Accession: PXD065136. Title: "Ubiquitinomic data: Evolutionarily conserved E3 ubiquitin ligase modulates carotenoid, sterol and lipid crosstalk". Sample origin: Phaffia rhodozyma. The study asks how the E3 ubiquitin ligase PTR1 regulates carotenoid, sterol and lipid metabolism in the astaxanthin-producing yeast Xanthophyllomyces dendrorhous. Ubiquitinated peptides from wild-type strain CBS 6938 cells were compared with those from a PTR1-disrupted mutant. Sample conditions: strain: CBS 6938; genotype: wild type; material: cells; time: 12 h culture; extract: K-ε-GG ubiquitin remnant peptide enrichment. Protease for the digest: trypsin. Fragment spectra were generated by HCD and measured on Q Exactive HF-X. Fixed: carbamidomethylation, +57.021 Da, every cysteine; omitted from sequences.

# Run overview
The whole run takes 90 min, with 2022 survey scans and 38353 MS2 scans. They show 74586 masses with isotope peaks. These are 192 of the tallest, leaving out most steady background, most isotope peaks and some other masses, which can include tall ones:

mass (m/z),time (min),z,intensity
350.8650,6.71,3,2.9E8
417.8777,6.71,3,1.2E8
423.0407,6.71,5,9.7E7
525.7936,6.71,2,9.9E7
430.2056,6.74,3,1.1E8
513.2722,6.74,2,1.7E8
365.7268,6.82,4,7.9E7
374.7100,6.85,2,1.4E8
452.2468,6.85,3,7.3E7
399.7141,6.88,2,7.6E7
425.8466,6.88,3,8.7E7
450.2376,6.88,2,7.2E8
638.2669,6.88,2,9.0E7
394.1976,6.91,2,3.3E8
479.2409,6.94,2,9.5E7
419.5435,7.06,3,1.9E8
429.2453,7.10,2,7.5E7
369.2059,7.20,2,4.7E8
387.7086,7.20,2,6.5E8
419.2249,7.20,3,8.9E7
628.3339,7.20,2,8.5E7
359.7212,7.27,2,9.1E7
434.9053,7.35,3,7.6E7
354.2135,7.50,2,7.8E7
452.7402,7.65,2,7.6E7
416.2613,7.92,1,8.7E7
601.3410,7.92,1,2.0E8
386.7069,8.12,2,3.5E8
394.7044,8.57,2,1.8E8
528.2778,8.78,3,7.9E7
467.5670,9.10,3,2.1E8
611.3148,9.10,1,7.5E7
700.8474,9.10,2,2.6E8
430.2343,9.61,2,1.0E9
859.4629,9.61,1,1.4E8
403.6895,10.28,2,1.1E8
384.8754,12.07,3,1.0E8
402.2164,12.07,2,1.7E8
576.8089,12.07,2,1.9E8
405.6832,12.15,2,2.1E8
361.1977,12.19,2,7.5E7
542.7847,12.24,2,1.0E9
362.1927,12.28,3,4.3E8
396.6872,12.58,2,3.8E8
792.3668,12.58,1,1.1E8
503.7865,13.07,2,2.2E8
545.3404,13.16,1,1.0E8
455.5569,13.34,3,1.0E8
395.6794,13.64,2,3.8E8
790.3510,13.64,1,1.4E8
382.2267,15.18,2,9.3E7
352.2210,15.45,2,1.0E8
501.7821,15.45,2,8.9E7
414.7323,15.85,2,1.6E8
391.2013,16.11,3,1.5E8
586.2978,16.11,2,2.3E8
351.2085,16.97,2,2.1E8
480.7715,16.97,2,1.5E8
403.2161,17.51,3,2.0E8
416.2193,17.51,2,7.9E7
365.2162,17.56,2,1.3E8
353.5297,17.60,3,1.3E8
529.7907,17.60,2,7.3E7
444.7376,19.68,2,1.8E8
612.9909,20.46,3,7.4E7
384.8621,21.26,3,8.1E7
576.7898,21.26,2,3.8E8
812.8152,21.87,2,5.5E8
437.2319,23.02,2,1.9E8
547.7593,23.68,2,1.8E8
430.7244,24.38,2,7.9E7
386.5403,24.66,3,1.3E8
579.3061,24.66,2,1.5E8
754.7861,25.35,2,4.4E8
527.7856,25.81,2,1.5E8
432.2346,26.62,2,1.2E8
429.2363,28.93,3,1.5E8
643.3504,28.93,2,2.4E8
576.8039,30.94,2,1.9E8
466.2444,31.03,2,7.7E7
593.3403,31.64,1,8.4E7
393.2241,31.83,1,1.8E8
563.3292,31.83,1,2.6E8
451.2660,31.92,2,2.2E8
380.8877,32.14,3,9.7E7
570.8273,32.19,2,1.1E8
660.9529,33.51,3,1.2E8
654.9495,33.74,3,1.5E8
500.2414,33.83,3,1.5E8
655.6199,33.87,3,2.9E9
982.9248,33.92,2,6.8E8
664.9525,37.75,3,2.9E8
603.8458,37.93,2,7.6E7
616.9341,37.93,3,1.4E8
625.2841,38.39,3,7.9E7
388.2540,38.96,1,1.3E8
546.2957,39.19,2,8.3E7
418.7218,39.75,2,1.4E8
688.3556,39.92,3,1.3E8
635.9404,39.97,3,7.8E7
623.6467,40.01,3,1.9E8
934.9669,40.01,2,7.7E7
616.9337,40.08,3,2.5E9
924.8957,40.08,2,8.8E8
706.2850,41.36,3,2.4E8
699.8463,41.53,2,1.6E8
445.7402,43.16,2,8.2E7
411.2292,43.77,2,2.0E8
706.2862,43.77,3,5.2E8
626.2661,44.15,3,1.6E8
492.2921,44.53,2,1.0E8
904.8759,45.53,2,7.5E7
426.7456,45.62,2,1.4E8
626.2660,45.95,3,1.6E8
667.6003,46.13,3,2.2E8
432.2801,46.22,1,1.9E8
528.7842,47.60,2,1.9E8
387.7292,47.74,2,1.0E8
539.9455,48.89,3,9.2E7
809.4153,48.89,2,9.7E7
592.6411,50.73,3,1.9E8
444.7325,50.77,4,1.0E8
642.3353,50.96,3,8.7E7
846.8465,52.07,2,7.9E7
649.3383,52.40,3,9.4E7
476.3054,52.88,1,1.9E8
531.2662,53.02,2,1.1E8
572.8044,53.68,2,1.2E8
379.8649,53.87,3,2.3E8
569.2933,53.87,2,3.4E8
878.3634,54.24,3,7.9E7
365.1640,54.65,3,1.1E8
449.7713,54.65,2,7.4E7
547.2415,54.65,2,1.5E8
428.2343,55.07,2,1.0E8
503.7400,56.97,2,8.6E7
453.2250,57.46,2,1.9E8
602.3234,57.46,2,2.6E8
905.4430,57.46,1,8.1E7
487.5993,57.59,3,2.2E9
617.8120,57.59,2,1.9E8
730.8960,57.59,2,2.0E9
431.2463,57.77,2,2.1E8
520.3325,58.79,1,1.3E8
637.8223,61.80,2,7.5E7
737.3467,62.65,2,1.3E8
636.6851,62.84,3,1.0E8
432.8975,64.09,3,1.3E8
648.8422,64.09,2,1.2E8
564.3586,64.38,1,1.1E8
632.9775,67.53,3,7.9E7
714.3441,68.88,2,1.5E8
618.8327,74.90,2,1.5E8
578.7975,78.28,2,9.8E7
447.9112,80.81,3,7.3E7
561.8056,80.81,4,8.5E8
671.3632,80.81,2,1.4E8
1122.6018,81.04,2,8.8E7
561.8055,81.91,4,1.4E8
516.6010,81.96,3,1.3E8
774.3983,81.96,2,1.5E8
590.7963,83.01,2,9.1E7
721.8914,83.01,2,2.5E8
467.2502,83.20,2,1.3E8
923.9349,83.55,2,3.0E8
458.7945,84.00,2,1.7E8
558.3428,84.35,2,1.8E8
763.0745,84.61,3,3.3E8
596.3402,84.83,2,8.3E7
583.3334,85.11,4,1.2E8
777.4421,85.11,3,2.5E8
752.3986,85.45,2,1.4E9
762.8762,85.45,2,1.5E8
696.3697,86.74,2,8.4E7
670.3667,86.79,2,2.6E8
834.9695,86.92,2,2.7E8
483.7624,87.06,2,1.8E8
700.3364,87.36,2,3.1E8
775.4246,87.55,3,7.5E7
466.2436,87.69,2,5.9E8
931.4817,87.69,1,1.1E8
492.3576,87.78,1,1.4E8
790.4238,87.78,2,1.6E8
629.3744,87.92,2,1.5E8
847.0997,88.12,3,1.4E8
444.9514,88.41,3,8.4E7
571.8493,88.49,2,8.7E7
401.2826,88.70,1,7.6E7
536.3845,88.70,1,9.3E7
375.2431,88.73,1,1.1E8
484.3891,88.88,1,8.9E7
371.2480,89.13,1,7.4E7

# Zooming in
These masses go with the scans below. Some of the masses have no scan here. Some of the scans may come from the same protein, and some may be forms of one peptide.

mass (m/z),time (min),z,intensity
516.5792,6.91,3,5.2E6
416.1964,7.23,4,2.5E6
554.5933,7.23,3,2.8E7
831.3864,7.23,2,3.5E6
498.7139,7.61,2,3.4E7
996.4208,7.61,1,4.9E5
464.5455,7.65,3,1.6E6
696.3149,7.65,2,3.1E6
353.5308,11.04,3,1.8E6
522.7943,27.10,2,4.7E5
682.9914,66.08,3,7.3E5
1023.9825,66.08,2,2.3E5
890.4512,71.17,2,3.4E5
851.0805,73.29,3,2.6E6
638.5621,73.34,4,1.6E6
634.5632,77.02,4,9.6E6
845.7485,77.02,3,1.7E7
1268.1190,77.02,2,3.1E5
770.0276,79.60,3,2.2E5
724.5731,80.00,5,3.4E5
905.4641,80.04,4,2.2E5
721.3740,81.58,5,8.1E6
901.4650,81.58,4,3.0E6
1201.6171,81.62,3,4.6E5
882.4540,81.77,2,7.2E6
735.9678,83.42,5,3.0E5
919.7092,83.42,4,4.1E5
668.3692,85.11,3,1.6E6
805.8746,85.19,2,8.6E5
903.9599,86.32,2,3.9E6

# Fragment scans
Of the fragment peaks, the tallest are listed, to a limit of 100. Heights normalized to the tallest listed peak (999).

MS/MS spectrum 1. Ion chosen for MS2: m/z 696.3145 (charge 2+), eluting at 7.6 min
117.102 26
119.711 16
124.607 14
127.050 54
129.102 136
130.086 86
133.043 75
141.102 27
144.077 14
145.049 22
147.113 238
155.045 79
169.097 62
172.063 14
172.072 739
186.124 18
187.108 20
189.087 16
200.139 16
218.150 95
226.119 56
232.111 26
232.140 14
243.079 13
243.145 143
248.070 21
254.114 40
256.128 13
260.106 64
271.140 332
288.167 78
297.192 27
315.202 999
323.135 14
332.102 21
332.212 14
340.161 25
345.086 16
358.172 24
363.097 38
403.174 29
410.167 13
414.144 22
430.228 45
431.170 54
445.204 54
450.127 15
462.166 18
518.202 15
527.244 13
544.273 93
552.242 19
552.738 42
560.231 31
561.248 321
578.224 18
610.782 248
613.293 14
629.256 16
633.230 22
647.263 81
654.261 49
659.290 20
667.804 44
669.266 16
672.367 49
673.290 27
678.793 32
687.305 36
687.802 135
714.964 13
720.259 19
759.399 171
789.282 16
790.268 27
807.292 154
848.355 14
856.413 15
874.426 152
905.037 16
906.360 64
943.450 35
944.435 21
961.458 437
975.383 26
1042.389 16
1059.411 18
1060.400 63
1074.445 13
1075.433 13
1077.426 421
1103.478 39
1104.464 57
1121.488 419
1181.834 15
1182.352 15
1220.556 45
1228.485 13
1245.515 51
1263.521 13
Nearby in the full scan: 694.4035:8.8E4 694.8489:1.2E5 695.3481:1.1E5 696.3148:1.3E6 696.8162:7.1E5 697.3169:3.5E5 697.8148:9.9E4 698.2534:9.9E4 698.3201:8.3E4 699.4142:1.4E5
What each peak is: 147.11: y1 +K, 218.15: y2 +A, 315.20: y3 +P, 430.23: y4 +D, 544.27: y5 +N, 672.37: y6 +K, 759.40: y7 +S, 874.43: y8 +D, 961.46: y9 +S, 1121.49: y10 +C, 561.25: y10(2+), 1220.56: y11 +V, 610.78: y11(2+), 667.80: y12(2+) +N, 172.07: b2 +GN, 271.14: b3 +V, 431.17: b4 +C, 518.20: b5 +S, 633.23: b6 +D, 720.26: b7 +S, 848.36: b8 +K, 1077.43: b10 +ND, 1245.52: b12 +PA, 129.10: y1-18, 130.09: y1-17, 200.14: y2-18, 297.19: y3-18, 527.24: y5-17, 856.41: y8-18, 943.45: y9-18, 944.44: y9-17, 1103.48: y10-18, 1104.46: y10-17, 552.24: y10-18(2+), 552.74: y10-17(2+), 659.29: y12-17(2+), 155.05: b2-17, 254.11: b3-17, 414.14: b4-17, 1059.41: b10-18, 1060.40: b10-17, 1228.49: b12-17, 144.08: a2, 243.15: a3, 403.17: a4, 687.31: precursor-18(2+), 687.80: precursor-17(2+), 141.10: PA-28 internal, 169.10: PA internal, 232.11: VC-28 internal, 248.07: CS internal, 260.11: VC internal, 345.09: CSD-18 internal, 358.17: KND internal, 363.10: CSD internal, 445.20: DSKN internal, 450.13: CSDS internal, 462.17: VCSD internal, 133.04: imm. C(cam)
Rank 1: GNVCSDSKNDPAK (confidence 99%)
Source protein: Translation elongation factor 1a (A0A0F7SHI4, Phaffia rhodozyma)

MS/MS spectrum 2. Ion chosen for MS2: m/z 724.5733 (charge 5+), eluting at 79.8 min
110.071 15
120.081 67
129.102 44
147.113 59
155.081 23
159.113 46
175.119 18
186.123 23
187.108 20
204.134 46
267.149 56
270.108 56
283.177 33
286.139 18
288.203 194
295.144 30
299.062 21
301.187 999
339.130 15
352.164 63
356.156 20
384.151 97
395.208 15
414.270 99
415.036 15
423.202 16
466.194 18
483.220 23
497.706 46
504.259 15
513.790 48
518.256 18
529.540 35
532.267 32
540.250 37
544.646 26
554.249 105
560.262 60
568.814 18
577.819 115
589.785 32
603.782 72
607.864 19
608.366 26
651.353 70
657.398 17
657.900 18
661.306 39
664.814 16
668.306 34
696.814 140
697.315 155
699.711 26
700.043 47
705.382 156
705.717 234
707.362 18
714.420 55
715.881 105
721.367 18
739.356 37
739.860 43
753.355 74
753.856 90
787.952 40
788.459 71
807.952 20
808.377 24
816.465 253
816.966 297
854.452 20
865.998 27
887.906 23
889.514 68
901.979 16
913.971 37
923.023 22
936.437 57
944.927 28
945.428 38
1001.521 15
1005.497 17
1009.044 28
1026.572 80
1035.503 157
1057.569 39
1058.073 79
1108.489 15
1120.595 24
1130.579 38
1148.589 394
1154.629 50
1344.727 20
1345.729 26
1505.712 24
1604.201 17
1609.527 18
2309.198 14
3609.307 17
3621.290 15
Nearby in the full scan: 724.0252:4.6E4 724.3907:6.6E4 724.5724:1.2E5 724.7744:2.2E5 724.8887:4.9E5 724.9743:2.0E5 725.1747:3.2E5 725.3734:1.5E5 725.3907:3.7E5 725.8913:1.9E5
What each peak is: 175.12: y1 +R, 607.86: y10(2+), 657.40: y11(2+) +V, 714.42: y12(2+) +N, 787.95: y13(2+) +F, 816.47: y14(2+) +G, 544.65: y14(3+), 866.00: y15(2+) +V, 923.02: y16(2+) +N, 1009.04: y18(2+) +GD, 1057.57: y19(2+) +P, 705.38: y19(3+), 187.11: b2 +SV, 497.71: b8(2+), 554.25: b9(2+) +L, 603.78: b10(2+) +V, 668.31: b11(2+) +E, 696.81: b12(2+) +G, 1505.71: b13 +L, 753.36: b13(2+), 887.91: b16(2+) +PGD, 944.93: b17(2+) +N, 807.95: y14-17(2+), 159.11: a2, 270.11: PGD internal, 286.14: VEG internal, 384.15: PGDN internal, 414.27: VSVK internal, 483.22: PGDNV internal, 110.07: imm. H, 120.08: imm. F, 608.37: y10(2+) iso1, 657.90: y11(2+) iso1, 697.32: b12(2+) iso1, 705.72: y19(3+) iso1, 753.86: b13(2+) iso1, 788.46: y13(2+) iso1, 816.97: y14(2+) iso1, 945.43: b17(2+) iso1, 1058.07: y19(2+) iso1
Rank 1: SVEM[Oxidation]HHEQLVEGLPGDNVGFNVKNVSVKDIRR (confidence 98%)
Source protein: Translation elongation factor 1a (A0A0F7SHI4, Phaffia rhodozyma)

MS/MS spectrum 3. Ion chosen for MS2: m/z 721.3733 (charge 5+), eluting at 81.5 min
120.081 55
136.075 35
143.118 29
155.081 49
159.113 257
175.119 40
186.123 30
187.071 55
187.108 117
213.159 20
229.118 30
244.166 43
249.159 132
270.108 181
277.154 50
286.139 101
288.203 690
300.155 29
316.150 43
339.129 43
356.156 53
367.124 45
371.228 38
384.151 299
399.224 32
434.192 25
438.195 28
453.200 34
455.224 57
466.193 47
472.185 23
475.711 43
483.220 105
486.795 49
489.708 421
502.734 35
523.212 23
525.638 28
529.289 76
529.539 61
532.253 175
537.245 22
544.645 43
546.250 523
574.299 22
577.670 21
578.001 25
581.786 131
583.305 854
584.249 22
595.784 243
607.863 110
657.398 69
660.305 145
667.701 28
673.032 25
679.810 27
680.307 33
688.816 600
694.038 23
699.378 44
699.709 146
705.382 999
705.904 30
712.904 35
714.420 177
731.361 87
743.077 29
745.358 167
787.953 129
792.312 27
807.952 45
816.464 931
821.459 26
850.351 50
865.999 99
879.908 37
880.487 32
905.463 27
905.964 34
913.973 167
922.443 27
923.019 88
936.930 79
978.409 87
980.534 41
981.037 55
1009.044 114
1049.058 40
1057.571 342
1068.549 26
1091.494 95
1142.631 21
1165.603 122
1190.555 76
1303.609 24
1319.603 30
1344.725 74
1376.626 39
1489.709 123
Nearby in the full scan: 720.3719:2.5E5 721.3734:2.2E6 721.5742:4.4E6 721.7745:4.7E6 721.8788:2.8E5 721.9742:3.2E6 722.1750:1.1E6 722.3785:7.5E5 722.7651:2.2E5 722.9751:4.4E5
Compared with scan 2, the neutral mass is about 16.00 Da lighter. The peaks in common include scan 2's y13(2+), y14(2+), y14(3+), y15(2+), y16(2+), y18(2+), y19(2+) and y19(3+). Moved by the same mass, divided by the ion's charge: scan 2's b8(2+) to 489.71, b9(2+) to 546.25, b10(2+) to 595.78, b11(2+) to 660.31, b12(2+) to 688.82.
What each peak is: 175.12: y1 +R, 486.80: y8(2+), 607.86: y10(2+) +KN, 657.40: y11(2+) +V, 714.42: y12(2+) +N, 787.95: y13(2+) +F, 525.64: y13(3+), 816.46: y14(2+) +G, 544.65: y14(3+), 866.00: y15(2+) +V, 577.67: y15(3+), 923.02: y16(2+) +N, 980.53: y17(2+) +D, 1009.04: y18(2+) +G, 673.03: y18(3+), 1057.57: y19(2+) +P, 705.38: y19(3+), 743.08: y20(3+) +L, 1142.63: y21(2+) +G, 187.11: b2 +SV, 316.15: b3 +E, 584.25: b5 +MH, 850.35: b7 +HE, 978.41: b8 +Q, 489.71: b8(2+), 1091.49: b9 +L, 546.25: b9(2+), 1190.56: b10 +V, 595.78: b10(2+), 1319.60: b11 +E, 660.31: b11(2+), 1376.63: b12 +G, 688.82: b12(2+), 1489.71: b13 +L, 745.36: b13(2+), 879.91: b16(2+) +PGD, 936.93: b17(2+) +N, 705.90: y12-17(2+), 807.95: y14-17(2+), 1049.06: y19-17(2+), 537.25: b9-18(2+), 679.81: b12-18(2+), 680.31: b12-17(2+), 159.11: a2, 155.08: PG internal, 187.07: EG internal, 213.16: LV internal, 229.12: VE internal, 270.11: PGD internal, 286.14: VEG internal, 300.16: EGL internal, 384.15: PGDN internal, 399.22: LVEG internal, 483.22: PGDNV internal, 120.08: imm. F, 578.00: y15(3+) iso1, 981.04: y17(2+) iso1
Rank 1: SVEMHHEQLVEGLPGDNVGFNVKNVSVKDIRR (confidence 99%)
Source protein: Translation elongation factor 1a (A0A0F7SHI4, Phaffia rhodozyma)

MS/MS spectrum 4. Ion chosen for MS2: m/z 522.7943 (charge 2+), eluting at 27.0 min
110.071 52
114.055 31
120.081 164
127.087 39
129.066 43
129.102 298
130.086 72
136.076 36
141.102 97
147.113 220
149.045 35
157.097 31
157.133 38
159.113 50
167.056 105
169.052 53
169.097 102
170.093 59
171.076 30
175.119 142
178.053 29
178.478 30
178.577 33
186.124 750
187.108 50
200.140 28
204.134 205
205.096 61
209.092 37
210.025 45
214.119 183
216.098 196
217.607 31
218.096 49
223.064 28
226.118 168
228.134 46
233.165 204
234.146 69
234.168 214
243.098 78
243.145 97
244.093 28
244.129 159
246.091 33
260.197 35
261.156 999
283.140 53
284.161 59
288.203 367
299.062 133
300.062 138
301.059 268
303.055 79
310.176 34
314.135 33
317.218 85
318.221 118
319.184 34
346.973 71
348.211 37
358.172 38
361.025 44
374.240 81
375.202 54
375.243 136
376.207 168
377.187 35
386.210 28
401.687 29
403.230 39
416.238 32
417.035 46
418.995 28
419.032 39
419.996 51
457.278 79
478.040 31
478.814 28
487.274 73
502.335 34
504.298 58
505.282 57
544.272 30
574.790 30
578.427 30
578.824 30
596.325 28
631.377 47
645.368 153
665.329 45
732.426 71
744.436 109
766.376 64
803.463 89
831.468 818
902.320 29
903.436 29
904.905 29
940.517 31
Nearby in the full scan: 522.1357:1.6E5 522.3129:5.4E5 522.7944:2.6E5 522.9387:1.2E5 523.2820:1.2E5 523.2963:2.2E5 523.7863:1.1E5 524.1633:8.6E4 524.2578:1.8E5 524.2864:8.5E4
What each peak is: 175.12: y1 +R, 288.20: y2 +I, 403.23: y3 +D, 645.37: y4 +K[GG], 744.44: y5 +V, 831.47: y6 +S, 416.24: y6(2+), 214.12: b2 +NV, 283.14: b3-18, 186.12: a2, 544.27: SVK[GG]D internal
Rank 1: NVSVK[GG]DIR (confidence 99%)
Source protein: Translation elongation factor 1a (A0A0F7SHI4, Phaffia rhodozyma)

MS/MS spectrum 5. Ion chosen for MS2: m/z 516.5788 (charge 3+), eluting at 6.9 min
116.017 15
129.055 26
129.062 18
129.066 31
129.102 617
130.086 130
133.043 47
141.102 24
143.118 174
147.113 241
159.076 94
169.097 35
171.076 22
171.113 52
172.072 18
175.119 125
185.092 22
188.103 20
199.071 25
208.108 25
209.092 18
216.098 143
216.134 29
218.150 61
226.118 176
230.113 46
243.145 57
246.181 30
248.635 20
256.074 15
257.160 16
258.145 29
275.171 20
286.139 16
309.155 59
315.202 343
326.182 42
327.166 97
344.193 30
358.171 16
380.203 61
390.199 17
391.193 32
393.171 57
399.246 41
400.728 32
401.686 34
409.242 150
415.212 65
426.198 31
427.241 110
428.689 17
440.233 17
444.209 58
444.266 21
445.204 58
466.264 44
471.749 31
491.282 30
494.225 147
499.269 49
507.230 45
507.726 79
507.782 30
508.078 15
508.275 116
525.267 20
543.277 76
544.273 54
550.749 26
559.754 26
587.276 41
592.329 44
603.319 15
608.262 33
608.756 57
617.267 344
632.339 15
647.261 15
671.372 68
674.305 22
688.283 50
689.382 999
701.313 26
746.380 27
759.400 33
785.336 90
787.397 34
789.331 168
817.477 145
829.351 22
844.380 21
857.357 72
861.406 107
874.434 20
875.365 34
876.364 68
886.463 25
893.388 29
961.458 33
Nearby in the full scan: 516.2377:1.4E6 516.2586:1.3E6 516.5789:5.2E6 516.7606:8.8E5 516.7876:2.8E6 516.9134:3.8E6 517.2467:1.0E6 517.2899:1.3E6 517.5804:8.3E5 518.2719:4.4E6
Relative to scan 1, this peptide measures about 156.10 Da heavier. Shared peaks include scan 1's y1, y2, y3, y5, y7, y8 and y9. Shifted by that mass: scan 1's b3 to 427.24 (b4 here), b4 to 587.28 (b5 here), b5 to 674.31 (b6 here), b6 to 789.33 (b7 here), b7 to 876.36 (b8 here).
What each peak is: 147.11: y1 +K, 218.15: y2 +A, 315.20: y3 +P, 544.27: y5 +ND, 759.40: y7 +SK, 380.20: y7(2+), 874.43: y8 +D, 961.46: y9 +S, 427.24: b4, 587.28: b5 +C, 674.31: b6 +S, 789.33: b7 +D, 876.36: b8 +S, 559.75: b10(2+) +KN, 617.27: b11(2+) +D, 701.31: b13(2+) +PA, 129.10: y1-18, 130.09: y1-17, 494.23: b9-17(2+), 550.75: b10-18(2+), 608.26: b11-18(2+), 608.76: b11-17(2+), 399.25: a4, 358.17: KND internal, 445.20: DSKN internal, 133.04: imm. C(cam)
Rank 1: RGNVCSDSKNDPAK (confidence 99%)
Source protein: Translation elongation factor 1a (A0A0F7SHI4, Phaffia rhodozyma)

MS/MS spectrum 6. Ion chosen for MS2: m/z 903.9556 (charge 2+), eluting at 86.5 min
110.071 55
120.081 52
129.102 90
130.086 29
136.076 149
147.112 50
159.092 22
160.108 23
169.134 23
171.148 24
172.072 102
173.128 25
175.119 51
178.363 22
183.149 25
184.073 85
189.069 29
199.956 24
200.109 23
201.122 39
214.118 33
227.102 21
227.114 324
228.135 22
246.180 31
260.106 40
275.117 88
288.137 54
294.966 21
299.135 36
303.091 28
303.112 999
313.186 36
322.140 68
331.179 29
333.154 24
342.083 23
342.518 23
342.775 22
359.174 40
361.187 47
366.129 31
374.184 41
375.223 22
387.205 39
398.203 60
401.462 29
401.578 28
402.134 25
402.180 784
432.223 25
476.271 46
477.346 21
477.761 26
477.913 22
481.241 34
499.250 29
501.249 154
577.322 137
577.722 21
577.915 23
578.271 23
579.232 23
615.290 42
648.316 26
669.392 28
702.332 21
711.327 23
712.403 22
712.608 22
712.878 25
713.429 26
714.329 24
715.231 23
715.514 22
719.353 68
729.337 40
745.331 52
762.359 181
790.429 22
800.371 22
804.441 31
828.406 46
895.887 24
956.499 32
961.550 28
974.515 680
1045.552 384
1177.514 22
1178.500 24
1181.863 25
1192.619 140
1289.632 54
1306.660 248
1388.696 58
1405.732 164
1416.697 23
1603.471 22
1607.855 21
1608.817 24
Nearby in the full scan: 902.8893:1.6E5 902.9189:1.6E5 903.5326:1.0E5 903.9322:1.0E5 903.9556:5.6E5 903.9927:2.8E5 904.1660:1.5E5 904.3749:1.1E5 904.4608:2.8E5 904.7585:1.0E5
What each peak is: 147.11: y1 +K, 246.18: y2 +V, 375.22: y3 +E, 476.27: y4 +T, 577.32: y5 +T, 790.43: y7 +NV, 974.52: y9 +PS, 1045.55: y10 +A, 1192.62: y11 +F, 1306.66: y12 +N, 1405.73: y13 +V, 172.07: b2 +[Carbamyl]-AG, 303.11: b3 +M, 402.18: b4 +V, 501.25: b5 +V, 615.29: b6 +N, 762.36: b7 +F, 129.10: y1-18, 130.09: y1-17, 956.50: y9-18, 1289.63: y12-17, 1388.70: y13-17, 745.33: b7-17, 275.12: a3, 374.18: a4, 173.13: VT-28 internal, 189.07: GM internal, 201.12: VT internal, 214.12: VN internal, 288.14: GMV internal, 299.14: PSN internal, 313.19: VVN internal, 333.15: NFA internal, 361.19: VNF internal, 387.21: GMVV internal, 398.20: PSNV internal, 432.22: VNFA internal, 499.25: PSNVT internal, 120.08: imm. F
Rank 1: [Carbamyl]-AGMVVNFAPSNVTTEVK (confidence 90%)
Source protein: Translation elongation factor 1a (A0A0F7SHI4, Phaffia rhodozyma)

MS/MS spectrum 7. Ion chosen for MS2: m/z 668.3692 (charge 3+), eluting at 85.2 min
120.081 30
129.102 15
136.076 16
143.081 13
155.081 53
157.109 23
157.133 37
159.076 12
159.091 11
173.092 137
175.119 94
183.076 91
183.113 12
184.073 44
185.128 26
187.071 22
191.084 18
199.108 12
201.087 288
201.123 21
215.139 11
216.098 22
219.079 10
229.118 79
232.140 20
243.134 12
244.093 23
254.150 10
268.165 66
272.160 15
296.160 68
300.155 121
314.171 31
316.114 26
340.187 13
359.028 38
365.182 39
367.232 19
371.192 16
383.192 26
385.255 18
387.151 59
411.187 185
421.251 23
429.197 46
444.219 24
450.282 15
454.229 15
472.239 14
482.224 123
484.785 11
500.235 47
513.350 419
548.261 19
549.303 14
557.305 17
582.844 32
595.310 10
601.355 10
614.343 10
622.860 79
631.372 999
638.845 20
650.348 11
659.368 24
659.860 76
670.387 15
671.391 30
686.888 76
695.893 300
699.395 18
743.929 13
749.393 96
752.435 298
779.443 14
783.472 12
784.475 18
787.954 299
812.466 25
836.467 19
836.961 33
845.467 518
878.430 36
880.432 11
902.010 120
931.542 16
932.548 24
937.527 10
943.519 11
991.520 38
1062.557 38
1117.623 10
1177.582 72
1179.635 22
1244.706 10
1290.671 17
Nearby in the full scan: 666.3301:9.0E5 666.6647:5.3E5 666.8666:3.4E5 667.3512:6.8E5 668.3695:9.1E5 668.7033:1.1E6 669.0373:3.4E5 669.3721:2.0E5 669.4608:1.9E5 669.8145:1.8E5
What each peak is: 175.12: y1 +R, 385.26: y3 +PL, 513.35: y4 +K, 812.47: y7 +PSD, 484.79: y8(2+) +R, 582.84: y10(2+) +PV, 631.37: y11(2+) +P, 695.89: y12(2+) +E, 752.44: y13(2+) +I, 787.95: y14(2+) +A, 845.47: y15(2+) +D, 902.01: y16(2+) +I, 937.53: y17(2+) +A, 201.09: b2 +EA, 314.17: b3 +I, 429.20: b4 +D, 500.24: b5 +A, 157.11: y1-18, 1244.71: y11-17, 622.86: y11-17(2+), 686.89: y12-18(2+), 743.93: y13-17(2+), 779.44: y14-17(2+), 836.47: y15-18(2+), 836.96: y15-17(2+), 183.08: b2-18, 296.16: b3-18, 411.19: b4-18, 482.22: b5-18, 595.31: b6-18, 173.09: a2, 472.24: a5, 157.13: AI-28 internal, 159.08: DA-28 internal, 185.13: AI internal, 187.07: DA internal, 201.12: ID-28 internal, 215.14: IE-28 internal, 229.12: ID internal, 243.13: IE internal, 300.16: AID internal, 340.19: IEP internal, 371.19: AIDA internal, 450.28: PPVR internal
Rank 1: EAIDAIEPPVRPSDKPLR (confidence 99%)
Source protein: Translation elongation factor 1a (A0A0F7SHI4, Phaffia rhodozyma)

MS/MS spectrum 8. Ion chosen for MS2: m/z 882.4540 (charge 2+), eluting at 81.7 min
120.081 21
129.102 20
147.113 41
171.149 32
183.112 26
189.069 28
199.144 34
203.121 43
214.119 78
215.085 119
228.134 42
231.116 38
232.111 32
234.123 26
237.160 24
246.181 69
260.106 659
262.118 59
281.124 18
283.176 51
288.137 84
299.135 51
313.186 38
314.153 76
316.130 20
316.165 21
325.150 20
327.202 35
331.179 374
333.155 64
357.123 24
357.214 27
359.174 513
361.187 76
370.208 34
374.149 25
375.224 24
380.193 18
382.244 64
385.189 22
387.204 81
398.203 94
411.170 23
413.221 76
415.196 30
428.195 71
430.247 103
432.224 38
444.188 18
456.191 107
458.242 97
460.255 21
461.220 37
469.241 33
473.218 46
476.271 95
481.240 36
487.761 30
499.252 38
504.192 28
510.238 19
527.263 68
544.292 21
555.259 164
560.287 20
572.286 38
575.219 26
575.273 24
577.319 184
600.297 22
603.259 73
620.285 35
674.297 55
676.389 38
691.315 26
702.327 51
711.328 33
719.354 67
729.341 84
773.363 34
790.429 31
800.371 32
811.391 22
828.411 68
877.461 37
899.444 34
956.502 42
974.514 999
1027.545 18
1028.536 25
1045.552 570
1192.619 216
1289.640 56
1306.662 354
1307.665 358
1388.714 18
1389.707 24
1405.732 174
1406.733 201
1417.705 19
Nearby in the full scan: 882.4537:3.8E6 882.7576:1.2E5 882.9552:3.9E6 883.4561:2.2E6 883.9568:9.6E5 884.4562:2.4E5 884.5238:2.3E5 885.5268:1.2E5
Relative to scan 6, this peptide measures about 43.00 Da lighter. Recurring here: that scan's y4, y5, y7, y9, y10, y11, y12 and y13. Shifted by that mass: scan 6's b3 to 260.11, b4 to 359.17, b5 to 458.24, b6 to 572.29, b7 to 719.35.
What each peak is: 147.11: y1 +K, 246.18: y2 +V, 375.22: y3 +E, 476.27: y4 +T, 577.32: y5 +T, 676.39: y6 +V, 790.43: y7 +N, 877.46: y8 +S, 974.51: y9 +P, 487.76: y9(2+), 1045.55: y10 +A, 1192.62: y11 +F, 1306.66: y12 +N, 1405.73: y13 +V, 260.11: b3 +AGM, 359.17: b4 +V, 458.24: b5 +V, 572.29: b6 +N, 719.35: b7 +F, 129.10: y1-18, 357.21: y3-18, 560.29: y5-17, 956.50: y9-18, 1027.55: y10-18, 1289.64: y12-17, 1388.71: y13-17, 555.26: b6-17, 702.33: b7-17, 773.36: b8-17, 232.11: a3, 331.18: a4, 430.25: a5, 544.29: a6, 171.15: VV-28 internal, 189.07: GM internal, 199.14: VV internal, 203.12: MV-28 internal, 214.12: VN internal, 231.12: MV internal, 234.12: NF-28 internal, 262.12: NF internal, 281.12: PSN-18 internal, 288.14: GMV internal, 299.14: PSN internal, 313.19: VVN internal, 316.17: FAP internal, 333.16: NFA internal, 361.19: VNF internal, 387.20: GMVV internal, 398.20: PSNV internal, 432.22: VNFA internal, 460.26: VVNF internal, 499.25: PSNVT internal, 600.30: PSNVTT internal, 120.08: imm. F, 1307.67: y12 iso1, 1389.71: y13-17 iso1, 1406.73: y13 iso1
Rank 1: AGMVVNFAPSNVTTEVK (confidence 99%)
Source protein: Translation elongation factor 1a (A0A0F7SHI4, Phaffia rhodozyma)

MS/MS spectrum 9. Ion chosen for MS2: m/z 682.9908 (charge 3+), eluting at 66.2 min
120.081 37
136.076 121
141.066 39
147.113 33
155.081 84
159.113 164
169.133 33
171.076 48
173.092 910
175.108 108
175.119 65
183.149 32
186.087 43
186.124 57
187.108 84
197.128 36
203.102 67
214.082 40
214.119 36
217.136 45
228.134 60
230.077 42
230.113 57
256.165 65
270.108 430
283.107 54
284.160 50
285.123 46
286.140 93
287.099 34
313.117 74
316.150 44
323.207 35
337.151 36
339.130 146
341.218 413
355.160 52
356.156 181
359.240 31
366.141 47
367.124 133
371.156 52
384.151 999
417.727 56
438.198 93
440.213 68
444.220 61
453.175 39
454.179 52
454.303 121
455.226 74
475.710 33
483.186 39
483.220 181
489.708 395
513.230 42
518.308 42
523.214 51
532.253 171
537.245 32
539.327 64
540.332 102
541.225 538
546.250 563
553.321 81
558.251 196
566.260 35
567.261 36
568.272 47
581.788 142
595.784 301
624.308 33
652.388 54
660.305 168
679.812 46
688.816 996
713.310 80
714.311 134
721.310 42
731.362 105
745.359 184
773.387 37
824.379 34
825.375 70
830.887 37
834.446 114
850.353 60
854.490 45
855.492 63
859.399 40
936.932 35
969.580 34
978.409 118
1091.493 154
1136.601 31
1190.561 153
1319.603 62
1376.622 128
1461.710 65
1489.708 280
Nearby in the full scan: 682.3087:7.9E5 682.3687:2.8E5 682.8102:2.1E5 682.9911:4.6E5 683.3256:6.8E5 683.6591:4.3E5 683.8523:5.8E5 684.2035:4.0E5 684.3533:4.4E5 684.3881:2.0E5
Relative to scan 3, the neutral mass is about 1555.88 Da lighter. Shared peaks include scan 3's b10(2+), b11, b11(2+), b12, b12(2+), b13, b13(2+) and b17(2+).
What each peak is: 175.11: y2 +VG, 558.25: y6, 187.11: b2 +SV, 316.15: b3 +E, 721.31: b6 +MHH, 850.35: b7 +E, 978.41: b8 +Q, 489.71: b8(2+), 1091.49: b9 +L, 546.25: b9(2+), 1190.56: b10 +V, 595.78: b10(2+), 1319.60: b11 +E, 660.31: b11(2+), 1376.62: b12 +G, 688.82: b12(2+), 1489.71: b13 +L, 745.36: b13(2+), 936.93: b17(2+), 541.23: y6-17, 537.25: b9-18(2+), 679.81: b12-18(2+), 159.11: a2, 1461.71: a13, 270.11: PGD internal, 286.14: VEG internal, 287.10: GDN internal, 341.22: QLV internal, 384.15: PGDN internal, 483.22: PGDNV internal
Rank 1: SVEMHHEQLVEGLPGDNVG (confidence 99%)
Source protein: Translation elongation factor 1a (A0A0F7SHI4, Phaffia rhodozyma)

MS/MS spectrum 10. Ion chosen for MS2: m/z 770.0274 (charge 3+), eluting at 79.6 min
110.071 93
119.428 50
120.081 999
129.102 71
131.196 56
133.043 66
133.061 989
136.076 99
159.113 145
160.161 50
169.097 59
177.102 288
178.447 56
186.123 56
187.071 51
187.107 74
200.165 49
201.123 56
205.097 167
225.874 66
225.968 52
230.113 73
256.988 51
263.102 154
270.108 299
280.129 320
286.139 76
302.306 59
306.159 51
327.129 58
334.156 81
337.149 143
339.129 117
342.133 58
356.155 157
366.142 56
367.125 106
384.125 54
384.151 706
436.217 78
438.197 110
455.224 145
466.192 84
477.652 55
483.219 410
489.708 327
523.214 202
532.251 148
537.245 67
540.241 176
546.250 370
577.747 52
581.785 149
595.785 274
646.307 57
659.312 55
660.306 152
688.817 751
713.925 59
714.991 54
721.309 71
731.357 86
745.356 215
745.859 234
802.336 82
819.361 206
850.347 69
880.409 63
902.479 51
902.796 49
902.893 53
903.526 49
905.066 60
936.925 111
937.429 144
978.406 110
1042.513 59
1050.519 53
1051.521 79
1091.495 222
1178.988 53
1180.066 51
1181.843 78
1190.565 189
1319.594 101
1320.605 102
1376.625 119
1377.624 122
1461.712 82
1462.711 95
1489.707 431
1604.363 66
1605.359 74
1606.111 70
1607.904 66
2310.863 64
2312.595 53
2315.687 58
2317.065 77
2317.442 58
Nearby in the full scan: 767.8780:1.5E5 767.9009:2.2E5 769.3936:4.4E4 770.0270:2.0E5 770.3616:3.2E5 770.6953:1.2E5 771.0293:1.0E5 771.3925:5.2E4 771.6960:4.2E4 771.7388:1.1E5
Against scan 9, this peptide measures about 261.11 Da heavier. The peaks in common include scan 9's b10(2+), b11, b11(2+), b12, b12(2+), b13, b13(2+) and b17(2+). Moved by the same mass: that scan's y2 to 436.22 (y4 here), y6 to 819.36 (y8 here).
What each peak is: 133.06: y1 +N, 280.13: y2 +F, 337.15: y3 +G, 436.22: y4 +V, 819.36: y8, 187.11: b2 +SV, 721.31: b6, 850.35: b7 +E, 978.41: b8 +Q, 489.71: b8(2+), 1091.50: b9 +L, 546.25: b9(2+), 1190.57: b10 +V, 595.79: b10(2+), 1319.59: b11 +E, 660.31: b11(2+), 1376.63: b12 +G, 688.82: b12(2+), 1489.71: b13 +L, 745.36: b13(2+), 936.93: b17(2+), 263.10: y2-17, 802.34: y8-17, 169.10: b2-18, 537.25: b9-18(2+), 159.11: a2, 1461.71: a13, 177.10: GF-28 internal, 187.07: EG internal, 205.10: GF internal, 270.11: PGD internal, 286.14: VEG internal, 384.15: PGDN internal, 483.22: PGDNV internal, 540.24: PGDNVG internal, 110.07: imm. H, 120.08: imm. F, 745.86: b13(2+) iso1, 937.43: b17(2+) iso1, 1320.61: b11 iso1, 1377.62: b12 iso1, 1462.71: a13 iso1
Rank 1: SVEMHHEQLVEGLPGDNVGFN (confidence 99%)
Source protein: Translation elongation factor 1a (A0A0F7SHI4, Phaffia rhodozyma)

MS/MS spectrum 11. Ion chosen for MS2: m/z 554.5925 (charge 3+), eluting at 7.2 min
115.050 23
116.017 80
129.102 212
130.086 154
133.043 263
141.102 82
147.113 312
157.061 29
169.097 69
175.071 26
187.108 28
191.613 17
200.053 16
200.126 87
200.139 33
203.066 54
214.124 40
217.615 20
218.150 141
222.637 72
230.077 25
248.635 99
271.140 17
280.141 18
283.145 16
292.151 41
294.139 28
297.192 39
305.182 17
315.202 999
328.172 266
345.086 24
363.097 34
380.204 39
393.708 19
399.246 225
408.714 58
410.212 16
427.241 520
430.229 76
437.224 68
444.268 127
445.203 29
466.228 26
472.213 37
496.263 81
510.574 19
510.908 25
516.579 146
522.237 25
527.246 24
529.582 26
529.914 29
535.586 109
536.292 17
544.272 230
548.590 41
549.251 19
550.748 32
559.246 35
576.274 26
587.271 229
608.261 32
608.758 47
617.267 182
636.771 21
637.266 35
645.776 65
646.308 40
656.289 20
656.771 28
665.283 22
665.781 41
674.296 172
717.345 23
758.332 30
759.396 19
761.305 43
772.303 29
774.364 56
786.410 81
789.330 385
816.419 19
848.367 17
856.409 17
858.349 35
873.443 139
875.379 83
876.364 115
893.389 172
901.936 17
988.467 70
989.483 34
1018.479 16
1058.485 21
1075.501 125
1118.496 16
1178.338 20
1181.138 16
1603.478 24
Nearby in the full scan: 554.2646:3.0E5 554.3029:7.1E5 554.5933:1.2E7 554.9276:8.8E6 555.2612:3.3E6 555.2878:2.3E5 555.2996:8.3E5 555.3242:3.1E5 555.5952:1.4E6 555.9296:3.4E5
Compared with scan 5, the neutral mass is about 114.04 Da heavier. Recurring here: scan 5's b5, b6, b7, b8, y1, y2, y3 and y5. Moved by the same mass, divided by the ion's charge: that scan's b13(2+) to 758.33, y7 to 873.44, y7(2+) to 437.22, y8 to 988.47, y9 to 1075.50.
What each peak is: 147.11: y1 +K, 218.15: y2 +A, 315.20: y3 +P, 430.23: y4 +D, 544.27: y5 +N, 786.41: y6 +K[GG], 393.71: y6(2+), 873.44: y7 +S, 437.22: y7(2+), 988.47: y8 +D, 1075.50: y9 +S, 328.17: b3 +RGN, 427.24: b4 +V, 214.12: b4(2+), 587.27: b5 +C, 294.14: b5(2+), 674.30: b6 +S, 789.33: b7 +D, 876.36: b8 +S, 1118.50: b9 +K[GG], 758.33: b13(2+), 129.10: y1-18, 130.09: y1-17, 200.14: y2-18, 297.19: y3-18, 527.25: y5-17, 856.41: y7-17, 410.21: b4-17, 656.29: b6-18, 772.30: b7-17, 858.35: b8-18, 550.75: b9-18(2+), 608.26: b10-17(2+), 665.28: b11-18(2+), 665.78: b11-17(2+), 399.25: a4, 646.31: a6, 848.37: a8, 548.59: precursor-18(3+), 141.10: PA-28 internal, 169.10: PA internal, 175.07: SD-28 internal, 203.07: SD internal, 230.08: ND internal, 271.14: GNV internal, 345.09: CSD-18 internal, 363.10: CSD internal, 445.20: DSK[GG] internal, 472.21: K[GG]ND internal, 559.25: DSK[GG]N internal, 133.04: imm. C(cam), 608.76: b10-17(2+) iso1
Rank 1: RGNVCSDSK[GG]NDPAK (confidence 99%)
Source protein: Translation elongation factor 1a (A0A0F7SHI4, Phaffia rhodozyma)

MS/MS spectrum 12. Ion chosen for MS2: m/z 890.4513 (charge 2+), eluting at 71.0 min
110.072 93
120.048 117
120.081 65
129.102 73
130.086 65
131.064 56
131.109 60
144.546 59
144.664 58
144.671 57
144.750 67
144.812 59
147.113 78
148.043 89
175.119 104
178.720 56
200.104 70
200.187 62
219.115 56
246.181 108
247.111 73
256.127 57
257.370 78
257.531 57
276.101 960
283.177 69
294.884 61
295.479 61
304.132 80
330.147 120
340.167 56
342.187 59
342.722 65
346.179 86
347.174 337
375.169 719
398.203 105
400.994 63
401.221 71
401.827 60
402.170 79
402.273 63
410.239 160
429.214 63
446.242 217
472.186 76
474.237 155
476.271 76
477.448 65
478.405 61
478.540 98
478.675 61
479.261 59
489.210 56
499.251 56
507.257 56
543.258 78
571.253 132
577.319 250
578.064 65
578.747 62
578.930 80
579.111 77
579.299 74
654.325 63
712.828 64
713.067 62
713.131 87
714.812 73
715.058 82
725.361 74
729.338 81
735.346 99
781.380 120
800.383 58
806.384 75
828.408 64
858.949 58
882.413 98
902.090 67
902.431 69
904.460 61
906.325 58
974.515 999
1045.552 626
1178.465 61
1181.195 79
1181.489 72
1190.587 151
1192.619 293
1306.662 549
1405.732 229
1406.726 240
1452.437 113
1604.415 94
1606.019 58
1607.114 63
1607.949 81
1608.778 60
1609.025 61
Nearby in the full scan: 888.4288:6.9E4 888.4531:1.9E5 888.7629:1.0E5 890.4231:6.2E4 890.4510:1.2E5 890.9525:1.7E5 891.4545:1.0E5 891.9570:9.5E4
Compared with scan 8, this peptide measures about 15.99 Da heavier. Shared peaks include that scan's y2, y4, y5, y9, y10, y11, y12 and y13. Shifted by that mass: that scan's b3 to 276.10, b4 to 375.17, b5 to 474.24, b7 to 735.35.
What each peak is: 147.11: y1 +K, 246.18: y2 +V, 476.27: y4 +TE, 577.32: y5 +T, 974.52: y9, 1045.55: y10 +A, 1192.62: y11 +F, 1306.66: y12 +N, 1405.73: y13 +V, 276.10: b3 +AGM[Oxidation], 375.17: b4 +V, 474.24: b5 +V, 735.35: b7 +NF, 806.38: b8 +A, 129.10: y1-18, 130.09: y1-17, 410.24: b5-64, 571.25: b6-17, 347.17: a4, 446.24: a5, 219.12: M[Oxidation]V-28 internal, 247.11: M[Oxidation]V internal, 256.13: APS internal, 304.13: GM[Oxidation]V internal, 346.18: M[Oxidation]VV internal, 398.20: PSNV internal, 499.25: PSNVT internal, 120.08: imm. F, 1406.73: y13 iso1
Rank 1: AGM[Oxidation]VVNFAPSNVTTEVK (confidence 99%)
Source protein: Translation elongation factor 1a (A0A0F7SHI4, Phaffia rhodozyma)

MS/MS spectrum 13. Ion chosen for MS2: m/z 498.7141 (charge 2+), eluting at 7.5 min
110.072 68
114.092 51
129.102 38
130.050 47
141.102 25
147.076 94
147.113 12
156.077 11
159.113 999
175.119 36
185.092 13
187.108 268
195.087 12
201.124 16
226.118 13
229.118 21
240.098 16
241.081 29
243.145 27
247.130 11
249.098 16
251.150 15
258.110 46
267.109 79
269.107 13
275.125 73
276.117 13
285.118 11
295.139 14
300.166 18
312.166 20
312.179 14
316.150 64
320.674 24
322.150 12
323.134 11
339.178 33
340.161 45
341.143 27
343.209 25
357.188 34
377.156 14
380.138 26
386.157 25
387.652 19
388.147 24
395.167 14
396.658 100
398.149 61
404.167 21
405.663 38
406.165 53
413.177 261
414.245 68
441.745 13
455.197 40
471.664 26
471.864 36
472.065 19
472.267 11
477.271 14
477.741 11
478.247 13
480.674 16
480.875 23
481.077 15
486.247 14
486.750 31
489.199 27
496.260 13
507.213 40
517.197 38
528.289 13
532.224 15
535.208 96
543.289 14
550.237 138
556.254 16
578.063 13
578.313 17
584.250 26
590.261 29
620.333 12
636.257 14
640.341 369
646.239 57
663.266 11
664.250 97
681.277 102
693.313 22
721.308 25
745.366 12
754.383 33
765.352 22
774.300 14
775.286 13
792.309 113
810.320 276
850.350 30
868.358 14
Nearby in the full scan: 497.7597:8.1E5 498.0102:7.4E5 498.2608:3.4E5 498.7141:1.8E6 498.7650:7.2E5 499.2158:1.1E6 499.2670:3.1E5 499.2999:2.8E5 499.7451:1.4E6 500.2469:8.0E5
Compared with scan 9, this peptide measures about 1050.54 Da lighter. The peaks in common include scan 9's b2, b3, b6 and b7.
What each peak is: 147.08: y1 +Q, 276.12: y2 +E, 413.18: y3 +H, 550.24: y4 +H, 681.28: y5 +M, 341.14: y5(2+), 810.32: y6 +E, 405.66: y6(2+), 455.20: y7(2+) +V, 187.11: b2 +SV, 316.15: b3 +E, 584.25: b5 +MH, 721.31: b6 +H, 850.35: b7 +E, 130.05: y1-17, 258.11: y2-18, 395.17: y3-18, 532.22: y4-18, 267.11: y4-17(2+), 663.27: y5-18, 664.25: y5-17, 792.31: y6-18, 396.66: y6-18(2+), 159.11: a2, 556.25: a5, 693.31: a6, 201.12: VE-28 internal, 229.12: VE internal, 247.13: HH-28 internal, 269.11: MH internal, 275.13: HH internal, 380.14: EMH-18 internal, 386.16: HHE-18 internal, 398.15: EMH internal, 404.17: HHE internal, 406.17: MHH internal, 535.21: EMHH internal, 110.07: imm. H
Rank 1: SVEMHHEQ (confidence 99%)
Source protein: Translation elongation factor 1a (A0A0F7SHI4, Phaffia rhodozyma)

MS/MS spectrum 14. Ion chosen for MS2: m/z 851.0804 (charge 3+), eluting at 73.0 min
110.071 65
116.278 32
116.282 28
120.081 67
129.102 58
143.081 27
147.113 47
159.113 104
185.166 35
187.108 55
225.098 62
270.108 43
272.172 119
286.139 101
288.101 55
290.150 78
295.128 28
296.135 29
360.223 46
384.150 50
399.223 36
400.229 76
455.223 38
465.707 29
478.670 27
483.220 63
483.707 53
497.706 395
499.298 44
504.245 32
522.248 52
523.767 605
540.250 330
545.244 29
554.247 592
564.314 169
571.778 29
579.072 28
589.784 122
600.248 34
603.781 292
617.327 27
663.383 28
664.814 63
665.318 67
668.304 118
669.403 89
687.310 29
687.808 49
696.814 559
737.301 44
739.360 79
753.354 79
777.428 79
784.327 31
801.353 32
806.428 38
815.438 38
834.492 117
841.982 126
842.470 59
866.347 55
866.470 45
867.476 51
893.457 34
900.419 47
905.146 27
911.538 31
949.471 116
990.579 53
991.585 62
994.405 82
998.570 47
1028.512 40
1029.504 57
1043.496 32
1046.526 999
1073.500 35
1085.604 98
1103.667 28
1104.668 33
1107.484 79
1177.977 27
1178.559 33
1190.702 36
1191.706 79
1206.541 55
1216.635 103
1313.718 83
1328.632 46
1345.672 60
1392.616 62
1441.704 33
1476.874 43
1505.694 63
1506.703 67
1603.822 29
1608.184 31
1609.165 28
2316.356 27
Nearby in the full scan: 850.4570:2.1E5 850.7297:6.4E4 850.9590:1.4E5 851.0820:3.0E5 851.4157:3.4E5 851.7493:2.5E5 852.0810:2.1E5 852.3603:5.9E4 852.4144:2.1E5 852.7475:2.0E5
Compared with scan 2, this peptide measures about 1067.61 Da lighter. Recurring here: scan 2's b2, b8(2+), b9(2+), b10(2+), b11(2+), b12(2+), b13 and b13(2+). Shifted by that mass, divided by the ion's charge: scan 2's y19(2+) to 523.77 (y10(2+) here).
What each peak is: 147.11: y1 +K, 360.22: y3 +NV, 564.31: y5 +GF, 663.38: y6 +V, 777.43: y7 +N, 949.47: y9 +GD, 1046.53: y10 +P, 523.77: y10(2+), 1216.64: y12 +GL, 1345.67: y13 +E, 187.11: b2 +SV, 600.25: b5 +EM[Oxidation]H, 737.30: b6 +H, 866.35: b7 +E, 994.41: b8 +Q, 497.71: b8(2+), 1107.48: b9 +L, 554.25: b9(2+), 603.78: b10(2+) +V, 668.30: b11(2+) +E, 1392.62: b12 +G, 696.81: b12(2+), 1505.69: b13 +L, 753.35: b13(2+), 129.10: y1-18, 1028.51: y10-18, 1029.50: y10-17, 1043.50: b9-64, 545.24: b9-18(2+), 687.81: b12-18(2+), 1441.70: b13-64, 159.11: a2, 270.11: PGD internal, 286.14: VEG internal, 384.15: PGDN internal, 399.22: LVEG internal, 483.22: PGDNV internal, 110.07: imm. H, 120.08: imm. F, 1506.70: b13 iso1
Rank 1: SVEM[Oxidation]HHEQLVEGLPGDNVGFNVK (confidence 99%)
Source protein: Translation elongation factor 1a (A0A0F7SHI4, Phaffia rhodozyma)

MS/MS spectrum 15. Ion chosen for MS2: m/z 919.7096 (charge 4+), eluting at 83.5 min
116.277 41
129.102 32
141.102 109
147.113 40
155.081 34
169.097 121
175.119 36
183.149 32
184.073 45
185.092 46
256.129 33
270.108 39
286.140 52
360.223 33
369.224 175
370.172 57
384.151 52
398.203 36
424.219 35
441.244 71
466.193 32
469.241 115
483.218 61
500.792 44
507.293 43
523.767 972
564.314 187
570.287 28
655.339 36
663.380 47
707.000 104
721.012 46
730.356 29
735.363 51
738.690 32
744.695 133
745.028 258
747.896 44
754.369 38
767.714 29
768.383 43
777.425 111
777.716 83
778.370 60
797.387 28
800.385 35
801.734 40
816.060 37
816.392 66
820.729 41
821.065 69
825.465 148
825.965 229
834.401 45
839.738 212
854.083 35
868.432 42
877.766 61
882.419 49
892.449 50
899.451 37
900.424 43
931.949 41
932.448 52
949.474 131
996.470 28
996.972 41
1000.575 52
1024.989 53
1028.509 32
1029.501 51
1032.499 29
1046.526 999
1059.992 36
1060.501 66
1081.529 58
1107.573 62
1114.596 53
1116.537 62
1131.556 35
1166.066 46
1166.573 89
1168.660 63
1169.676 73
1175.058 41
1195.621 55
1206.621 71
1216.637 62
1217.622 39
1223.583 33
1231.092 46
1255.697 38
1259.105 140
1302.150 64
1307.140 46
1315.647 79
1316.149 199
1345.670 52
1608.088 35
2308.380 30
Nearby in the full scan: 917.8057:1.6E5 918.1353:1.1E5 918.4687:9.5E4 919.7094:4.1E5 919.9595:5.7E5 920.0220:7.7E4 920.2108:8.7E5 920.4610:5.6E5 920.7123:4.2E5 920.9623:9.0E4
Compared with scan 14, this peptide measures about 1124.59 Da heavier. Recurring here: scan 14's y5, y6, y7, y9, y10, y10(2+), y12 and y13. Shifted by that mass, divided by the ion's charge: scan 14's b8(2+) to 1059.99 (b18(2+) here), b9(2+) to 1116.54 (b19(2+) here), b10(2+) to 1166.07 (b20(2+) here), b12(2+) to 1259.11 (b22(2+) here), b13(2+) to 1315.65 (b23(2+) here).
What each peak is: 147.11: y1 +K, 360.22: y3 +NV, 507.29: y4 +F, 564.31: y5 +G, 663.38: y6 +V, 777.43: y7 +N, 892.45: y8 +D, 949.47: y9 +G, 1046.53: y10 +P, 523.77: y10(2+), 1216.64: y12 +GL, 1345.67: y13 +E, 1175.06: y21(2+), 169.10: b2 +AP, 256.13: b3 +S, 370.17: b4 +N, 469.24: b5 +V, 570.29: b6 +T, 899.45: b9 +TEV, 1059.99: b18(2+), 707.00: b18(3+), 1116.54: b19(2+) +L, 744.70: b19(3+), 1166.07: b20(2+) +V, 777.72: b20(3+), 820.73: b21(3+) +E, 1259.11: b22(2+) +G, 839.74: b22(3+), 1315.65: b23(2+) +L, 129.10: y1-18, 932.45: y9-17, 1028.51: y10-18, 1029.50: y10-17, 882.42: b9-17, 655.34: b12-18(2+), 1307.14: b23-17(2+), 141.10: a2, 441.24: a5, 155.08: PG internal, 185.09: PS internal, 270.11: PGD internal, 286.14: VEG internal, 384.15: PGDN internal, 398.20: PSNV internal, 483.22: PGDNV internal, 745.03: b19(3+) iso1, 821.07: b21(3+) iso1, 1060.50: b18(2+) iso1, 1166.57: b20(2+) iso1, 1316.15: b23(2+) iso1
Rank 1: APSNVTTEVK[GG]SVEMHHEQLVEGLPGDNVGFNVK (confidence 99%)
Source protein: Translation elongation factor 1a (A0A0F7SHI4, Phaffia rhodozyma)

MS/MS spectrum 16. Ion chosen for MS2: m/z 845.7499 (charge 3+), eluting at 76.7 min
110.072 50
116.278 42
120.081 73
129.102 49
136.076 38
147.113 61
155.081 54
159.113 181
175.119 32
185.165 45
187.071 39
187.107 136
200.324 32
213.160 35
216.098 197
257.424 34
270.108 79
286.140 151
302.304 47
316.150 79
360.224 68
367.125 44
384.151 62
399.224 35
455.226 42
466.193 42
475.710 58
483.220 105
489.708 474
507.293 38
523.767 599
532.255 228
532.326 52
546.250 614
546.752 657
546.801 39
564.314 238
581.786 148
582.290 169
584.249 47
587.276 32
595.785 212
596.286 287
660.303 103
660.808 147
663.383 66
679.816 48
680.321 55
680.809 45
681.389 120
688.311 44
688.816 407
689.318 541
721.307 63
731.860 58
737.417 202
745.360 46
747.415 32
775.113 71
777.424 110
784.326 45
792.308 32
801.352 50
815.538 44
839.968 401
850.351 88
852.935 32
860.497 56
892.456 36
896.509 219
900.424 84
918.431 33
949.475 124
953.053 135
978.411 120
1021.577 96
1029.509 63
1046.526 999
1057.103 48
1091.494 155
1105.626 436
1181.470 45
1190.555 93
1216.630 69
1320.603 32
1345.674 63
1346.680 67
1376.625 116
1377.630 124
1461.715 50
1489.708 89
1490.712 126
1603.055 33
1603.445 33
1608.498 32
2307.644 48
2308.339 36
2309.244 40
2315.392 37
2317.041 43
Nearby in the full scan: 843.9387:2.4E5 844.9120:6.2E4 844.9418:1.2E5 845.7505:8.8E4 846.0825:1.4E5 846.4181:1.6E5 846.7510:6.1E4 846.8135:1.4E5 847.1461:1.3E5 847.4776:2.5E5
Compared with scan 14, the neutral mass is about 15.99 Da lighter. The peaks in common include that scan's y5, y6, y7, y9, y10, y10(2+), y12 and y13. Shifted by that mass, divided by the ion's charge: scan 14's b5 to 584.25, b6 to 721.31, b7 to 850.35, b8 to 978.41, b8(2+) to 489.71.
What each peak is: 147.11: y1 +K, 360.22: y3 +NV, 507.29: y4 +F, 564.31: y5 +G, 663.38: y6 +V, 777.42: y7 +N, 892.46: y8 +D, 949.48: y9 +G, 1046.53: y10 +P, 523.77: y10(2+), 1216.63: y12 +GL, 1345.67: y13 +E, 187.11: b2 +SV, 316.15: b3 +E, 584.25: b5 +MH, 721.31: b6 +H, 850.35: b7 +E, 978.41: b8 +Q, 489.71: b8(2+), 1091.49: b9 +L, 546.25: b9(2+), 1190.56: b10 +V, 595.79: b10(2+), 660.30: b11(2+) +E, 1376.63: b12 +G, 688.82: b12(2+), 1489.71: b13 +L, 745.36: b13(2+), 129.10: y1-18, 1029.51: y10-17, 587.28: b10-17(2+), 679.82: b12-18(2+), 159.11: a2, 1461.72: a13, 155.08: PG internal, 185.17: LV-28 internal, 187.07: EG internal, 213.16: LV internal, 270.11: PGD internal, 286.14: VEG internal, 384.15: PGDN internal, 399.22: LVEG internal, 483.22: PGDNV internal, 110.07: imm. H, 120.08: imm. F, 546.75: b9(2+) iso1, 596.29: b10(2+) iso1, 660.81: b11(2+) iso1, 680.32: b12-18(2+) iso1, 689.32: b12(2+) iso1, 1346.68: y13 iso1, 1377.63: b12 iso1, 1490.71: b13 iso1
Rank 1: SVEMHHEQLVEGLPGDNVGFNVK (confidence 99%)
Source protein: Translation elongation factor 1a (A0A0F7SHI4, Phaffia rhodozyma)

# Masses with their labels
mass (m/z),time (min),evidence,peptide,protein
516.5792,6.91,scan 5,RGNVCSDSKNDPAK,Translation elongation factor 1a (A0A0F7SHI4)
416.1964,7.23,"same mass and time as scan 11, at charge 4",RGNVCSDSK[GG]NDPAK,Translation elongation factor 1a (A0A0F7SHI4)
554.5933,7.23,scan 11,RGNVCSDSK[GG]NDPAK,Translation elongation factor 1a (A0A0F7SHI4)
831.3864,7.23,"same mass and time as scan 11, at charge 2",RGNVCSDSK[GG]NDPAK,Translation elongation factor 1a (A0A0F7SHI4)
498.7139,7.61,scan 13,SVEMHHEQ,Translation elongation factor 1a (A0A0F7SHI4)
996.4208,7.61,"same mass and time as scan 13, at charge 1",SVEMHHEQ,Translation elongation factor 1a (A0A0F7SHI4)
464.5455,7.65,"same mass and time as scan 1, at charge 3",GNVCSDSKNDPAK,Translation elongation factor 1a (A0A0F7SHI4)
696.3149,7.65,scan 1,GNVCSDSKNDPAK,Translation elongation factor 1a (A0A0F7SHI4)
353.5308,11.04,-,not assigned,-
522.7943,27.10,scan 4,NVSVK[GG]DIR,Translation elongation factor 1a (A0A0F7SHI4)
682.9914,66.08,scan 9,SVEMHHEQLVEGLPGDNVG,Translation elongation factor 1a (A0A0F7SHI4)
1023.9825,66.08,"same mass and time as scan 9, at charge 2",SVEMHHEQLVEGLPGDNVG,Translation elongation factor 1a (A0A0F7SHI4)
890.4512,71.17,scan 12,AGM[Oxidation]VVNFAPSNVTTEVK,Translation elongation factor 1a (A0A0F7SHI4)
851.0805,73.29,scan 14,SVEM[Oxidation]HHEQLVEGLPGDNVGFNVK,Translation elongation factor 1a (A0A0F7SHI4)
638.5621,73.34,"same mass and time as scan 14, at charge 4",SVEM[Oxidation]HHEQLVEGLPGDNVGFNVK,Translation elongation factor 1a (A0A0F7SHI4)
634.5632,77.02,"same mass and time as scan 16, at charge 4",SVEMHHEQLVEGLPGDNVGFNVK,Translation elongation factor 1a (A0A0F7SHI4)
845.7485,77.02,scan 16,SVEMHHEQLVEGLPGDNVGFNVK,Translation elongation factor 1a (A0A0F7SHI4)
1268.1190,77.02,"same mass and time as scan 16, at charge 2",SVEMHHEQLVEGLPGDNVGFNVK,Translation elongation factor 1a (A0A0F7SHI4)
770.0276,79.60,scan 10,SVEMHHEQLVEGLPGDNVGFN,Translation elongation factor 1a (A0A0F7SHI4)
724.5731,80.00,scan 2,SVEM[Oxidation]HHEQLVEGLPGDNVGFNVKNVSVKDIRR,Translation elongation factor 1a (A0A0F7SHI4)
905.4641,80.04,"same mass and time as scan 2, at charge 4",SVEM[Oxidation]HHEQLVEGLPGDNVGFNVKNVSVKDIRR,Translation elongation factor 1a (A0A0F7SHI4)
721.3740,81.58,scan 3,SVEMHHEQLVEGLPGDNVGFNVKNVSVKDIRR,Translation elongation factor 1a (A0A0F7SHI4)
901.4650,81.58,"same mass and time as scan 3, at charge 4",SVEMHHEQLVEGLPGDNVGFNVKNVSVKDIRR,Translation elongation factor 1a (A0A0F7SHI4)
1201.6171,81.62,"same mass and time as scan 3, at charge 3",SVEMHHEQLVEGLPGDNVGFNVKNVSVKDIRR,Translation elongation factor 1a (A0A0F7SHI4)
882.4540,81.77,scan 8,AGMVVNFAPSNVTTEVK,Translation elongation factor 1a (A0A0F7SHI4)
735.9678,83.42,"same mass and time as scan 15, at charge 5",APSNVTTEVK[GG]SVEMHHEQLVEGLPGDNVGFNVK,Translation elongation factor 1a (A0A0F7SHI4)
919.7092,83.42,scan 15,APSNVTTEVK[GG]SVEMHHEQLVEGLPGDNVGFNVK,Translation elongation factor 1a (A0A0F7SHI4)
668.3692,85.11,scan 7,EAIDAIEPPVRPSDKPLR,Translation elongation factor 1a (A0A0F7SHI4)
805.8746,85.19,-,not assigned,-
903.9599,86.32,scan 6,[Carbamyl]-AGMVVNFAPSNVTTEVK,Translation elongation factor 1a (A0A0F7SHI4)

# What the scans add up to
- Scans 1, 2, 3, 4, 5, 6, 7, 8, 9, 10, 11, 12, 13, 14, 15 and 16: 11 peptides of Translation elongation factor 1a (A0A0F7SHI4, Phaffia rhodozyma). These scans cover residues 285-302 and 329-390 of its 517 residues.